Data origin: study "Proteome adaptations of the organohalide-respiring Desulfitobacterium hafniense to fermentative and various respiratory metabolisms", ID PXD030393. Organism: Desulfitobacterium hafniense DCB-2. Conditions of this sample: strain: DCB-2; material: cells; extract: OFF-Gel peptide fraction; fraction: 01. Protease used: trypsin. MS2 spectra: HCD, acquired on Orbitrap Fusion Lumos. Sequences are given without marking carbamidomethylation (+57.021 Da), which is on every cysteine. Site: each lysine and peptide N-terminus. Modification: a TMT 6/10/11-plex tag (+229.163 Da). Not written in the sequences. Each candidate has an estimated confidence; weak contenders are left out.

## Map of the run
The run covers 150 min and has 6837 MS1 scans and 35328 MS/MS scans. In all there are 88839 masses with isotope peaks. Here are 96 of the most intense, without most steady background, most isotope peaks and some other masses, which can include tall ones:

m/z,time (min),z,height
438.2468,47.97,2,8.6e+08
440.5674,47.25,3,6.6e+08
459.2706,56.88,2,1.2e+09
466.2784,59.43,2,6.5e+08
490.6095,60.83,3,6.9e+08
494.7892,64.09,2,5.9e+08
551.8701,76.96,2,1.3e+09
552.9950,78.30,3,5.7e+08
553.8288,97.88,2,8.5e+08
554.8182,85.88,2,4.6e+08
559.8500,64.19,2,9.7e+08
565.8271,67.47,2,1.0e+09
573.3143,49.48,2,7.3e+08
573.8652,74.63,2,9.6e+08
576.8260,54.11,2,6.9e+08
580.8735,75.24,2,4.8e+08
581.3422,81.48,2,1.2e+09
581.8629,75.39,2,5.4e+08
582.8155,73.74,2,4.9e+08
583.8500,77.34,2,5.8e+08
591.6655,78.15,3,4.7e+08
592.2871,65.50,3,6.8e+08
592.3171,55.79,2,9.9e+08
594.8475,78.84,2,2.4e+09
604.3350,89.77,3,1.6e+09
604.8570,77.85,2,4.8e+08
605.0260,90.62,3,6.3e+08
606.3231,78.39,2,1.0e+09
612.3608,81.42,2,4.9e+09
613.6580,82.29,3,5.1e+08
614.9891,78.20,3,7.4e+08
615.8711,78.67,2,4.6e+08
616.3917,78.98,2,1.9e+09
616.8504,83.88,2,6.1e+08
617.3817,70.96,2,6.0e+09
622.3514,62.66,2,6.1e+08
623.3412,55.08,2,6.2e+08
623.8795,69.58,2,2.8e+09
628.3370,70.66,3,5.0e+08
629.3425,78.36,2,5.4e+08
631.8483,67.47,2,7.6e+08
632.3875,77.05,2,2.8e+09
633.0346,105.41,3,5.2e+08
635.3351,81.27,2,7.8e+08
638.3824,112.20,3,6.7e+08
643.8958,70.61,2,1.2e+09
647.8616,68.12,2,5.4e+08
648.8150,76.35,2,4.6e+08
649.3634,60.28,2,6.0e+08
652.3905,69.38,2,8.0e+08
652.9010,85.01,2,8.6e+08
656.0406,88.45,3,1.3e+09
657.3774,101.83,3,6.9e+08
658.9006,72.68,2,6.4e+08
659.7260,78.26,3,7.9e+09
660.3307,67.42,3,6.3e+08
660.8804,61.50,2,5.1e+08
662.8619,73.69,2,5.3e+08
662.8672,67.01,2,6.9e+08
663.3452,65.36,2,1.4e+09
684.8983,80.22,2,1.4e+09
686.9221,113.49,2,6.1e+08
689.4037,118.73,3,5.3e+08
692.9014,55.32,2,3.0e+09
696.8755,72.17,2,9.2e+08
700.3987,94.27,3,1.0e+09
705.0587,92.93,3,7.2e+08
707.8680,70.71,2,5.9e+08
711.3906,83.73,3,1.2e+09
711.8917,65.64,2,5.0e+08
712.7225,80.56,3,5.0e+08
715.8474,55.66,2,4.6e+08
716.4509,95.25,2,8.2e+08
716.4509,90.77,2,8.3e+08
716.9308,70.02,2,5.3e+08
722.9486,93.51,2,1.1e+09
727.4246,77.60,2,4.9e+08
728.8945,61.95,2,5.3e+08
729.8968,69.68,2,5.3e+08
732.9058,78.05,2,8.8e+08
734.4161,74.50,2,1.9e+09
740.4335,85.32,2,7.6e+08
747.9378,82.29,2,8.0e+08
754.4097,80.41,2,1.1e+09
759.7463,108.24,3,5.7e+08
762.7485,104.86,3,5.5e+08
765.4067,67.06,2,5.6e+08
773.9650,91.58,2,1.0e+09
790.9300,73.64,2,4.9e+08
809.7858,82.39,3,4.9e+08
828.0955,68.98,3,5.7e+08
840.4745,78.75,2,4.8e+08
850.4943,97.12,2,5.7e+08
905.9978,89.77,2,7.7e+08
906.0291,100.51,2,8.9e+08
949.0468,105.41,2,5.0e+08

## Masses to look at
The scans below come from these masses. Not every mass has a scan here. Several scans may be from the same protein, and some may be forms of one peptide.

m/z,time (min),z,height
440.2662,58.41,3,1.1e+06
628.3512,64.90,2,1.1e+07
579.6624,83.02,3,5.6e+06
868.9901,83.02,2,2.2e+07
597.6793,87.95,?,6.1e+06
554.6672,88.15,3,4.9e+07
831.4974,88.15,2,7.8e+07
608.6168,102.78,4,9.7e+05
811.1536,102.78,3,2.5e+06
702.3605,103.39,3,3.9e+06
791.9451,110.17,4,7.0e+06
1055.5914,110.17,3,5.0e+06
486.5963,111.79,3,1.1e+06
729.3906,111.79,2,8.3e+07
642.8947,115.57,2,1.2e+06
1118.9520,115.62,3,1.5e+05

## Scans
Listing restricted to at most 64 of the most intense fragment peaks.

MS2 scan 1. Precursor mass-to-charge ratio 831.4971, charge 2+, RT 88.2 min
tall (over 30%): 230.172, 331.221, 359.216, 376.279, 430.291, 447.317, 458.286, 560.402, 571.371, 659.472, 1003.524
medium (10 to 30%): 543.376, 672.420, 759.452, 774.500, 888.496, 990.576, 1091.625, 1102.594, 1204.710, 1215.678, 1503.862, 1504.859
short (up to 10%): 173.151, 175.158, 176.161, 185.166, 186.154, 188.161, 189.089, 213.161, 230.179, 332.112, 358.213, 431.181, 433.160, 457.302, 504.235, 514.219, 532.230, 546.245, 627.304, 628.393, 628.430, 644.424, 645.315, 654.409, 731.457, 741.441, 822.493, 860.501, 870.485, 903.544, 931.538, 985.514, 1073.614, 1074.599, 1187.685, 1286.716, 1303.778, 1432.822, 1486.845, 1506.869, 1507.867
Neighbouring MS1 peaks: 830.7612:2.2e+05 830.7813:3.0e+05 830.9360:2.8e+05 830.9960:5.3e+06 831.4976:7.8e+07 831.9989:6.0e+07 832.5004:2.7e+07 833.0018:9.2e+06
Peak annotations:
185.166	int(VI-CO)
189.089	int(TS)
213.161	int(VI)
230.172	intact tag
331.221	a1
332.112	int(SED)
359.216	b1
376.279	y1
430.291	a2
431.181	int(SEDV)
433.160	int(TSED)
447.317	y2
458.286	b2
543.376	a3
560.402	y3
571.371	b3
644.424	a4
654.409	b4-H2O
659.472	y4
672.420	b4
731.457	a5
741.441	b5-H2O
759.452	b5
774.500	y5
822.493	p-H2O++
860.501	a6
870.485	b6-H2O
888.496	b6
903.544	y6
985.514	b7-H2O
990.576	y7
1003.524	b7
1073.614	y8-H2O
1074.599	y8-NH3
1091.625	y8
1102.594	b8
1187.685	y9-NH3
1204.710	y9
1215.678	b9
1286.716	b10
1303.778	y10
Putative peptide: EVITSEDVLAK
Chance of being right: 99%
From: Nucleotide sugar dehydrogenase (Dhaf_4504, B8FWK7)

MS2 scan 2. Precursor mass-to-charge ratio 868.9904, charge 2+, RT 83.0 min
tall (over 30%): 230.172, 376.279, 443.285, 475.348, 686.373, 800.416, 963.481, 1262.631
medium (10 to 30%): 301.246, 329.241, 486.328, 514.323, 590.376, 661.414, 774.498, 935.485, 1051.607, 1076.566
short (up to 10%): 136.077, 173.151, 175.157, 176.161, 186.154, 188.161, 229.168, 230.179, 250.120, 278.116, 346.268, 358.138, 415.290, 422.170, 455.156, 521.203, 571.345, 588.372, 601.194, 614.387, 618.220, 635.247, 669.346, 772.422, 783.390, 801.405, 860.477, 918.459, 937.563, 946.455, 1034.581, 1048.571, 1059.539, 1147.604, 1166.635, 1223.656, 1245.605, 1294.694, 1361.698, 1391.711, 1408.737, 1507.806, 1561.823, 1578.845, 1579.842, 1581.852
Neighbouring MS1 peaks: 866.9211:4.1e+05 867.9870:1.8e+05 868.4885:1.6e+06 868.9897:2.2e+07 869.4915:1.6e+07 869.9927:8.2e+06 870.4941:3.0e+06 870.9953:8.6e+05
Peak annotations:
136.077	immonium Y
230.172	intact tag
250.120	int(NY-CO)
278.116	int(NY)
301.246	a1
329.241	b1
358.138	int(NAGD)
376.279	y1
415.290	a2
443.285	b2
475.348	y2
486.328	a3
514.323	b3
571.345	b4
590.376	y3
661.414	y4
669.346	b5-NH3
686.373	b5
772.422	a6
774.498	y5
783.390	b6-NH3
800.416	b6
860.477	p-NH3++
935.485	a7
937.563	y6
946.455	b7-NH3
963.481	b7
1034.581	y7-NH3
1048.571	a8
1051.607	y7
1059.539	b8-NH3
1076.566	b8
1147.604	b9
1166.635	y8
1223.656	y9
1245.605	b10-NH3
1262.631	b10
1294.694	y10
1361.698	b11
1391.711	y11-NH3
1408.737	y11
Putative peptide: VNAGDNYIADVK
Chance of being right: 99%
From: Nucleotide sugar dehydrogenase (Dhaf_4504, B8FWK7)

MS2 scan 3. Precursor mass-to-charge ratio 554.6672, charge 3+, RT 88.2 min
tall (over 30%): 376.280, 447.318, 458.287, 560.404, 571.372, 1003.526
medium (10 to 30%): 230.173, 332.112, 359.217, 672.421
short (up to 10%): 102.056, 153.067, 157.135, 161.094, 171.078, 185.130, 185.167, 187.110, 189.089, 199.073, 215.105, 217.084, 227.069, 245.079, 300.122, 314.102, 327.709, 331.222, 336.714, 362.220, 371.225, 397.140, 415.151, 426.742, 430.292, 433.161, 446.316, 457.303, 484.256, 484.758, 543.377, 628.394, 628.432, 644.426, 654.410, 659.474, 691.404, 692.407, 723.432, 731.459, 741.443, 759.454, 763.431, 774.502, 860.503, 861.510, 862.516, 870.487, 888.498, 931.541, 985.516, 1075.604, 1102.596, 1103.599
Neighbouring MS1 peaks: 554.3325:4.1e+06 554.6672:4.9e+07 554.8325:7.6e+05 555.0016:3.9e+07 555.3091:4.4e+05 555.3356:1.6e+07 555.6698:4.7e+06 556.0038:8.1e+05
The same neutral mass as scan 1, in a different charge state and at about the same time. Recurring here: that scan's b6, b7, b8, y1, y2, y3, y4 and y5.
Peak annotations:
102.056	immonium E
157.135	int(LA-CO)
161.094	int(TS-CO)
171.078	int(TS-H2O)
185.130	int(LA)
187.110	int(DV-CO)
189.089	int(TS)
199.073	int(SE-H2O)
215.105	int(DV)
217.084	int(SE)
227.069	int(ED-H2O)
230.173	intact tag
245.079	int(ED)
314.102	int(SED-H2O)
331.222	a1
332.112	int(SED)
359.217	b1
376.280	y1
430.292	a2
433.161	int(TSED)
447.318	y2
458.287	b2
543.377	a3
560.404	y3
571.372	b3
644.426	a4
654.410	b4-H2O
659.474	y4
672.421	b4
731.459	a5
741.443	b5-H2O
759.454	b5
774.502	y5
860.503	a6
870.487	b6-H2O
888.498	b6
985.516	b7-H2O
1003.526	b7
1102.596	b8
1103.599	b8 iso1
Putative peptide: EVITSEDVLAK
Chance of being right: 99%
From: Nucleotide sugar dehydrogenase (Dhaf_4504, B8FWK7)

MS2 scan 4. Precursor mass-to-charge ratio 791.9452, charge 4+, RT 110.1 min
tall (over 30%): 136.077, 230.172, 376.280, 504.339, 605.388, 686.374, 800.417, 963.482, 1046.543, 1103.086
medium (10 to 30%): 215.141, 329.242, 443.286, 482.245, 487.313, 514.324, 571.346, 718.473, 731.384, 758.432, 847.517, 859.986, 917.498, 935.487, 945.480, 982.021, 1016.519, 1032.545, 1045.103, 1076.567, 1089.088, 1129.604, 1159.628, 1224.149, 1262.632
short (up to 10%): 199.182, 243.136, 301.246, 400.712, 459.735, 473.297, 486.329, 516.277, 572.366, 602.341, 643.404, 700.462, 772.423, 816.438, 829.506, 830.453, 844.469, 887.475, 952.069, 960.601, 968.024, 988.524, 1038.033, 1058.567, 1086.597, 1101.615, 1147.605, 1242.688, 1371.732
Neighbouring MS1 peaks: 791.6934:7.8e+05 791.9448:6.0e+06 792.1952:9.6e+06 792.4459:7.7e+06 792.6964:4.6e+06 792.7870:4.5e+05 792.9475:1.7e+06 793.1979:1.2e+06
Against scan 2, the neutral mass is about 1427.79 Da heavier. Recurring here: that scan's b4, b5, b6, b7, b8, b9, b10 and y1.
Peak annotations:
136.077	immonium Y
215.141	int(LT)
230.172	intact tag
243.136	int(EL)
301.246	a1
329.242	b1
376.280	y1
443.286	b2
473.297	int(KD)
486.329	a3
487.313	y2-NH3
504.339	y2
514.324	b3
571.346	b4
572.366	int(DVK)
602.341	int(KDE)
605.388	y3
643.404	int(ADVK)
686.374	b5
700.462	y4-H2O
718.473	y4
731.384	int(KDEE)
772.423	a6
800.417	b6
829.506	y5-H2O
847.517	y5
859.986	b12++
917.498	b13++
935.487	a7
945.480	b7-H2O
952.069	y12++
960.601	y6
963.482	b7
982.021	b14++
1038.033	b15-NH3++
1045.103	y14++
1046.543	b15++
1076.567	b8
1103.086	b16++
1129.604	b9-H2O
1147.605	b9
1159.628	b17++
1224.149	b18++
1262.632	b10
Putative peptide: VNAGDNYIADVKDEELLELTQK
Chance of being right: 99%
From: Nucleotide sugar dehydrogenase (Dhaf_4504, B8FWK7)

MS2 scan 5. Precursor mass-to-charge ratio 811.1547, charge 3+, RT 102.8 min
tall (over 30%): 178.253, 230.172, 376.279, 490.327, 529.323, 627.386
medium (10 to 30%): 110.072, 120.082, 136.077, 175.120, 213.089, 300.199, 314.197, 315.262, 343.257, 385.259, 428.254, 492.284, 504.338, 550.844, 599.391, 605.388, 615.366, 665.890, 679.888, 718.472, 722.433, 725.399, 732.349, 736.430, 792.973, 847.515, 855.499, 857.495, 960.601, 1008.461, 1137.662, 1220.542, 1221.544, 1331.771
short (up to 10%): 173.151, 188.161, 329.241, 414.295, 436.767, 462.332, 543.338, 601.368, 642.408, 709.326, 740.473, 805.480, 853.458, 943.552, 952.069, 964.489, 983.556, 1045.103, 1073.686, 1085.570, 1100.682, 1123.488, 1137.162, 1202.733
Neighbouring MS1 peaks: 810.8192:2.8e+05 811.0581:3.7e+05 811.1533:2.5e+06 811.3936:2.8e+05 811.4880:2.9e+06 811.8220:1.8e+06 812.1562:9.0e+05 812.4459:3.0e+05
Compared with scan 4, this peptide measures about 733.31 Da lighter. Recurring here: scan 4's y1, y2, y3, y4, y5, y6, y12++ and y14++. Shifted by that mass, divided by the ion's charge: scan 4's b8 to 343.257 (b1 here), b9 to 414.295 (b2 here), b10 to 529.323 (b3 here), b13++ to 550.844 (b6++ here), b14++ to 615.366 (b7++ here).
Peak annotations:
230.172	intact tag
315.262	a1
343.257	b1
376.279	y1
414.295	b2
504.338	y2
529.323	b3
550.844	b6++
605.388	y3
615.366	b7++
679.888	b8++
718.472	y4
736.430	b9++
792.973	b10++
805.480	p-NH3+++
847.515	y5
857.495	b11++
943.552	y12-NH3++
952.069	y12++
960.601	y6
1045.103	y14++
1073.686	y7
1100.682	b6
1202.733	y8
1331.771	y9
Putative peptide: IADVKDEELLELTQK
Chance of being right: 99%
From: Nucleotide sugar dehydrogenase (Dhaf_4504, B8FWK7)

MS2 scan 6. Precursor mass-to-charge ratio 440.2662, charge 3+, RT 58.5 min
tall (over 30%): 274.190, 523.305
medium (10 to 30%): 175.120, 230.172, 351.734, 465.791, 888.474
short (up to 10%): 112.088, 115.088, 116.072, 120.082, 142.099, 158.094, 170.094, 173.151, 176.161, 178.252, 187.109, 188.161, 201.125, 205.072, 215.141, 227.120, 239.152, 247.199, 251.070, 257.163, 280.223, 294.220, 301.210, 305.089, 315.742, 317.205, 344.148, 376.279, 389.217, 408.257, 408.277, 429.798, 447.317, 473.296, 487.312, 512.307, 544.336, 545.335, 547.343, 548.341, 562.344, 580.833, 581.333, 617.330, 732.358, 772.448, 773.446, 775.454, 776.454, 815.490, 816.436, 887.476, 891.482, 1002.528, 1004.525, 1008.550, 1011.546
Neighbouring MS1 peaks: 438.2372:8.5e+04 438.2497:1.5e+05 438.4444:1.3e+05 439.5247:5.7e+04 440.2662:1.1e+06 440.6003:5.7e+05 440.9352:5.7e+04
Peak annotations:
112.088	immonium R-NH3
158.094	y1-NH3
175.120	y1
230.172	intact tag
257.163	y2-NH3
274.190	y2
294.220	b1++
344.148	int(DID)
351.734	b2++
389.217	y3
408.277	b3++
465.791	b4++
523.305	b5++
617.330	y5
732.358	y6
Putative peptide: KDIDDVR
Chance of being right: 99%
From: Nucleotide sugar dehydrogenase (Dhaf_4504, B8FWK7)

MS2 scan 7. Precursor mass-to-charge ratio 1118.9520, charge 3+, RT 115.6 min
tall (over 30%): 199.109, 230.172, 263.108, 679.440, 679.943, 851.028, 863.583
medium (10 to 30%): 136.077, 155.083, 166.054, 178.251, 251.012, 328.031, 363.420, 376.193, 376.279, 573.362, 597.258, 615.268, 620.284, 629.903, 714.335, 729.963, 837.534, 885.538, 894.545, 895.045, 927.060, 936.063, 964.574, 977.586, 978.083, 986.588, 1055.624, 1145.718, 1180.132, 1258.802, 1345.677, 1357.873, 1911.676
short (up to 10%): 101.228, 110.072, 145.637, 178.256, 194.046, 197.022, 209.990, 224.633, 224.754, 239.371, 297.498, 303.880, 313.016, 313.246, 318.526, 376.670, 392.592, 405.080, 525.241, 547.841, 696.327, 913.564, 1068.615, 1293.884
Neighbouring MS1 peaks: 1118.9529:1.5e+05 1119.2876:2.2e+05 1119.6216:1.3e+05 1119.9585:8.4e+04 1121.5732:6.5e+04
Peak annotations:
136.077	immonium Y
155.083	int(PG)
166.054	y1
199.109	y2-CH4SO
230.172	intact tag
263.108	y2
376.193	y3
573.362	b6++
615.268	int(PGTTEE)
629.903	b7++
679.440	b8++
679.943	b8++ iso1
729.963	b9++
851.028	b11++
863.583	b3
885.538	b12-H2O++
894.545	b12++
895.045	b12++ iso1
936.063	b13-H2O++
986.588	b14-H2O++
1068.615	b15-NH3++
1145.718	b6
1258.802	b7
1357.873	b8
Putative peptide: YLKPGQLVTLESTTYPGTTEEVILPM[Oxidation]
Chance of being right: 90%
From: Nucleotide sugar dehydrogenase (Dhaf_4504, B8FWK7)

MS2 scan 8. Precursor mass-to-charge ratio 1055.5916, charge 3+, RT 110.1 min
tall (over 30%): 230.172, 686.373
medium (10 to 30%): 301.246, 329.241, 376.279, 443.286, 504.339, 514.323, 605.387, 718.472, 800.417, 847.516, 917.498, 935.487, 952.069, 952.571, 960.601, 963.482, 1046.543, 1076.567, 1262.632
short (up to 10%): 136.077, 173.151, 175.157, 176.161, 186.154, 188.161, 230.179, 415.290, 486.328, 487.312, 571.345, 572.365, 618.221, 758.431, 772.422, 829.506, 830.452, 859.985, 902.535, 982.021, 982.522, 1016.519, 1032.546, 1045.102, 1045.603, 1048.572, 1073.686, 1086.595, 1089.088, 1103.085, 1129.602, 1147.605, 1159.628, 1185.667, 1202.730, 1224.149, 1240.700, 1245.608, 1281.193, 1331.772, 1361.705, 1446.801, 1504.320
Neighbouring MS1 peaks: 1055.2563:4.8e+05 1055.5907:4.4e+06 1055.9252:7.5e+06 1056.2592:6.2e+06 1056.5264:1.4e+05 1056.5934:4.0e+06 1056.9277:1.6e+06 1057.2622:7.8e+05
Same neutral mass as scan 4, at another charge and at about the same time. Recurring here: that scan's y1, y2, y3, y4, y5, y6, y12++ and y14++.
Peak annotations:
136.077	immonium Y
230.172	intact tag
301.246	a1
329.241	b1
376.279	y1
415.290	a2
443.286	b2
486.328	a3
487.312	y2-NH3
504.339	y2
514.323	b3
571.345	b4
572.365	int(DVK)
605.387	y3
686.373	b5
718.472	y4
772.422	a6
800.417	b6
829.506	y5-H2O
847.516	y5
859.985	b12++
902.535	y11++
917.498	b13++
935.487	a7
952.069	y12++
952.571	y12++ iso1
960.601	y6
963.482	b7
982.021	b14++
982.522	b14++ iso1
1045.102	y14++
1045.603	y14++ iso1
1046.543	b15++
1048.572	a8
1073.686	y7
1076.567	b8
1103.085	b16++
1129.602	b9-H2O
1147.605	b9
1159.628	b17++
1202.730	y8
1224.149	b18++
1245.608	b10-NH3
1262.632	b10
1331.772	y9
1361.705	b11
1446.801	y10
Putative peptide: VNAGDNYIADVKDEELLELTQK
Chance of being right: 99%
From: Nucleotide sugar dehydrogenase (Dhaf_4504, B8FWK7)

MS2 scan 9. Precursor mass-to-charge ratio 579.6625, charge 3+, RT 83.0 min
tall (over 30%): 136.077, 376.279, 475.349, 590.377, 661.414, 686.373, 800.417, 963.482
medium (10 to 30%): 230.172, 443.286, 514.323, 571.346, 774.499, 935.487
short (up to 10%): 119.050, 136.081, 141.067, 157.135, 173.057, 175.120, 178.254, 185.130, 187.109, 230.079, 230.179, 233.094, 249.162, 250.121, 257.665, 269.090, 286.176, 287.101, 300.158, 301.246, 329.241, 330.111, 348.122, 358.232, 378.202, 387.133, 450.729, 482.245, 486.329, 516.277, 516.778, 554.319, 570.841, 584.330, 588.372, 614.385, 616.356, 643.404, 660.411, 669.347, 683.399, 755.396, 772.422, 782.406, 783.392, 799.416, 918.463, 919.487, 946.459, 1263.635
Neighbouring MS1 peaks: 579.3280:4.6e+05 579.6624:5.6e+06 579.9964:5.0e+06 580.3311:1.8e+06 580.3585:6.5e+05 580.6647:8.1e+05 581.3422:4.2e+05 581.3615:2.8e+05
Same neutral mass as scan 2, at another charge and at about the same time. The peaks in common include that scan's b5, b6, b7, y1, y2, y3, y4 and y5.
Peak annotations:
136.077	immonium Y
157.135	int(IA-CO)
173.057	int(GD)
185.130	int(IA)
230.079	int(DN)
230.172	intact tag
287.101	int(GDN)
300.158	int(IAD)
301.246	a1
329.241	b1
376.279	y1
443.286	b2
475.349	y2
486.329	a3
514.323	b3
554.319	b4-NH3
571.346	b4
590.377	y3
643.404	y4-H2O
661.414	y4
669.347	b5-NH3
686.373	b5
772.422	a6
774.499	y5
782.406	b6-H2O
783.392	b6-NH3
800.417	b6
935.487	a7
946.459	b7-NH3
963.482	b7
Putative peptide: VNAGDNYIADVK
Chance of being right: 99%
From: Nucleotide sugar dehydrogenase (Dhaf_4504, B8FWK7)

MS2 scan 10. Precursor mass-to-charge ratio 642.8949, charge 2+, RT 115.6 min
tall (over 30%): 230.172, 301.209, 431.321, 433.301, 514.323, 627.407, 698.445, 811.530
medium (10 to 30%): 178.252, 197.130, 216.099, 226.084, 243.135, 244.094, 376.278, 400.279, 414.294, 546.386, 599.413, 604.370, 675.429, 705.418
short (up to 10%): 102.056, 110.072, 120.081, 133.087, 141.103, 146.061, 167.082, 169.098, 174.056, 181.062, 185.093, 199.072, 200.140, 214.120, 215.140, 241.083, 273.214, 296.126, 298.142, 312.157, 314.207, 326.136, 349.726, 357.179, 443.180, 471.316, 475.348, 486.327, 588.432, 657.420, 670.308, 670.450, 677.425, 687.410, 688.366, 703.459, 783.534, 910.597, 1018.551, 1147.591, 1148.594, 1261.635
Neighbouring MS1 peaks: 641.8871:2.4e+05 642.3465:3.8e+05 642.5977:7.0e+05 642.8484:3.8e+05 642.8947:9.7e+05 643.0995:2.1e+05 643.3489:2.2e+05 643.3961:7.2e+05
Peak annotations:
102.056	immonium E
214.120	int(VN)
216.099	int(NE-CO)
226.084	int(NE-H2O)
230.172	intact tag
243.135	y2-H2O
244.094	int(NE)
273.214	a1
301.209	b1
357.179	y3-H2O
400.279	b2
486.327	a3
514.323	b3
599.413	a4
627.407	b4
670.450	a5
698.445	b5
783.534	a6
811.530	b6
910.597	b7
Putative peptide: AVNIALVNEL
Chance of being right: 99%
From: Nucleotide sugar dehydrogenase (Dhaf_4504, B8FWK7)

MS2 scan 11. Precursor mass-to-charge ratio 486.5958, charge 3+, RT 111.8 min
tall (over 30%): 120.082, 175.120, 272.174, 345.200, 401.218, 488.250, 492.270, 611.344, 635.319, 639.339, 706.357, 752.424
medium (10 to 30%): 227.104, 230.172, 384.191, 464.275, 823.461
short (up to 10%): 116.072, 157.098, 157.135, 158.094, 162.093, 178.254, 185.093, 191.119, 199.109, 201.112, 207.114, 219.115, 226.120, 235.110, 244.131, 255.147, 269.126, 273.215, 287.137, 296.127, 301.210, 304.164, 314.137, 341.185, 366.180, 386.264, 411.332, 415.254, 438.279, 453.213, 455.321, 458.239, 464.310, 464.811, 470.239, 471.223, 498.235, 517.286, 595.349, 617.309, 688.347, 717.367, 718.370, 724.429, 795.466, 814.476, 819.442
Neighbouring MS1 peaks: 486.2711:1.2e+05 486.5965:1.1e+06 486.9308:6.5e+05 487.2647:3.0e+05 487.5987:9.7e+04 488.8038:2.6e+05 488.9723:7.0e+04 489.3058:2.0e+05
Peak annotations:
120.082	immonium F
157.098	int(SP-CO)
158.094	y1-NH3
175.120	y1
185.093	int(SP)
191.119	int(AF-CO)
199.109	int(PE-CO)
201.112	y3++
207.114	int(FS-CO)
219.115	int(AF)
227.104	int(PE)
230.172	intact tag
235.110	int(FS)
287.137	y2-NH3
296.127	int(SPE-H2O)
304.164	y2
314.137	int(SPE)
345.200	b1
384.191	y3-NH3
401.218	y3
464.275	a2
470.239	y4-H2O
471.223	y4-NH3
488.250	y4
492.270	b2
611.344	a3
617.309	y5-H2O
635.319	y5
639.339	b3
688.347	y6-H2O
706.357	y6
724.429	a4
752.424	b4
795.466	a5
819.442	y7
823.461	b5
Putative peptide: DFFLAFSPER
Chance of being right: 99%
From: Nucleotide sugar dehydrogenase (Dhaf_4504, B8FWK7)

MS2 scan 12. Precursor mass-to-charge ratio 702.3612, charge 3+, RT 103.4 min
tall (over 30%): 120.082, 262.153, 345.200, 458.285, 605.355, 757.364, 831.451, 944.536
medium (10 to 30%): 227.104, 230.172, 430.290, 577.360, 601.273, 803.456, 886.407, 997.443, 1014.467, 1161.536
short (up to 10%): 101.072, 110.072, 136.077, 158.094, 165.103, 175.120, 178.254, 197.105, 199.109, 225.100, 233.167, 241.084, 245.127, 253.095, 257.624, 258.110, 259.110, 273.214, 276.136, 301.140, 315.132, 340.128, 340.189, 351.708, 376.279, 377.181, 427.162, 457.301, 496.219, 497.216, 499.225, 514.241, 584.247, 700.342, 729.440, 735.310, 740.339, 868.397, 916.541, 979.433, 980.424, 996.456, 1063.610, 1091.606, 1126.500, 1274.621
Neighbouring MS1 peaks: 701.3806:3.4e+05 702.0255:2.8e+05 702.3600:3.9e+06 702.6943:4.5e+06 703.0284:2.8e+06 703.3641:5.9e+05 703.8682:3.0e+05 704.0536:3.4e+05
Peak annotations:
101.072	immonium Q
110.072	immonium H
120.082	immonium F
158.094	y1-NH3
175.120	y1
197.105	int(SH-CO)
199.109	int(PE-CO)
225.100	int(SH)
227.104	int(PE)
230.172	intact tag
245.127	y2-NH3
253.095	int(HD)
257.624	y4++
258.110	int(QE)
262.153	y2
276.136	int(FQ)
301.140	y5++
315.132	int(QEG)
340.128	int(SHD)
340.189	int(PEL)
345.200	b1
377.181	y3
427.162	int(SHDS)
430.290	a2
458.285	b2
497.216	y4-NH3
499.225	y9-NH3++
514.241	y4
577.360	a3
584.247	y5-NH3
601.273	y5
605.355	b3
700.342	y6
740.339	y7-NH3
757.364	y7
803.456	a5
831.451	b5
868.397	y8-H2O
886.407	y8
916.541	a6
944.536	b6
996.456	y9-H2O
997.443	y9-NH3
1014.467	y9
1063.610	a7
1091.606	b7
1161.536	y10
1274.621	y11
Putative peptide: DIFPELFQEGVSHDSR
Chance of being right: 99%
From: tRNA pseudouridine synthase A (truA, B8FTY6)

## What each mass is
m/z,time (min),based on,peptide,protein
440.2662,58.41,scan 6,KDIDDVR,Nucleotide sugar dehydrogenase (B8FWK7)
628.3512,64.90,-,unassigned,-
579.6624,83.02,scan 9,VNAGDNYIADVK,Nucleotide sugar dehydrogenase (B8FWK7)
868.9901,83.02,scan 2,VNAGDNYIADVK,Nucleotide sugar dehydrogenase (B8FWK7)
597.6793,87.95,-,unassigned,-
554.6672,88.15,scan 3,EVITSEDVLAK,Nucleotide sugar dehydrogenase (B8FWK7)
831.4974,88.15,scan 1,EVITSEDVLAK,Nucleotide sugar dehydrogenase (B8FWK7)
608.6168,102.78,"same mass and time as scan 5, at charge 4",IADVKDEELLELTQK,Nucleotide sugar dehydrogenase (B8FWK7)
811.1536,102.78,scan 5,IADVKDEELLELTQK,Nucleotide sugar dehydrogenase (B8FWK7)
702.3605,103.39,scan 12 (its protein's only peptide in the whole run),DIFPELFQEGVSHDSR,truA (rests on one peptide)
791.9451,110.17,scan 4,VNAGDNYIADVKDEELLELTQK,Nucleotide sugar dehydrogenase (B8FWK7)
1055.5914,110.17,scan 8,VNAGDNYIADVKDEELLELTQK,Nucleotide sugar dehydrogenase (B8FWK7)
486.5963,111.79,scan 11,DFFLAFSPER,Nucleotide sugar dehydrogenase (B8FWK7)
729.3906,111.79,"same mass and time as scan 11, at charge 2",DFFLAFSPER,Nucleotide sugar dehydrogenase (B8FWK7)
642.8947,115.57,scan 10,AVNIALVNEL,Nucleotide sugar dehydrogenase (B8FWK7)
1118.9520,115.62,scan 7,YLKPGQLVTLESTTYPGTTEEVILPM[Oxidation],Nucleotide sugar dehydrogenase (B8FWK7)

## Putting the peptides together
- Scans 1, 2, 3, 4, 5, 6, 7, 8, 9, 10 and 11: 8 peptides of Nucleotide sugar dehydrogenase (Dhaf_4504, B8FWK7). These scans cover residues 6-16, 65-86, 133-158, 169-178, 238-247 and 350-356 of its 451 residues.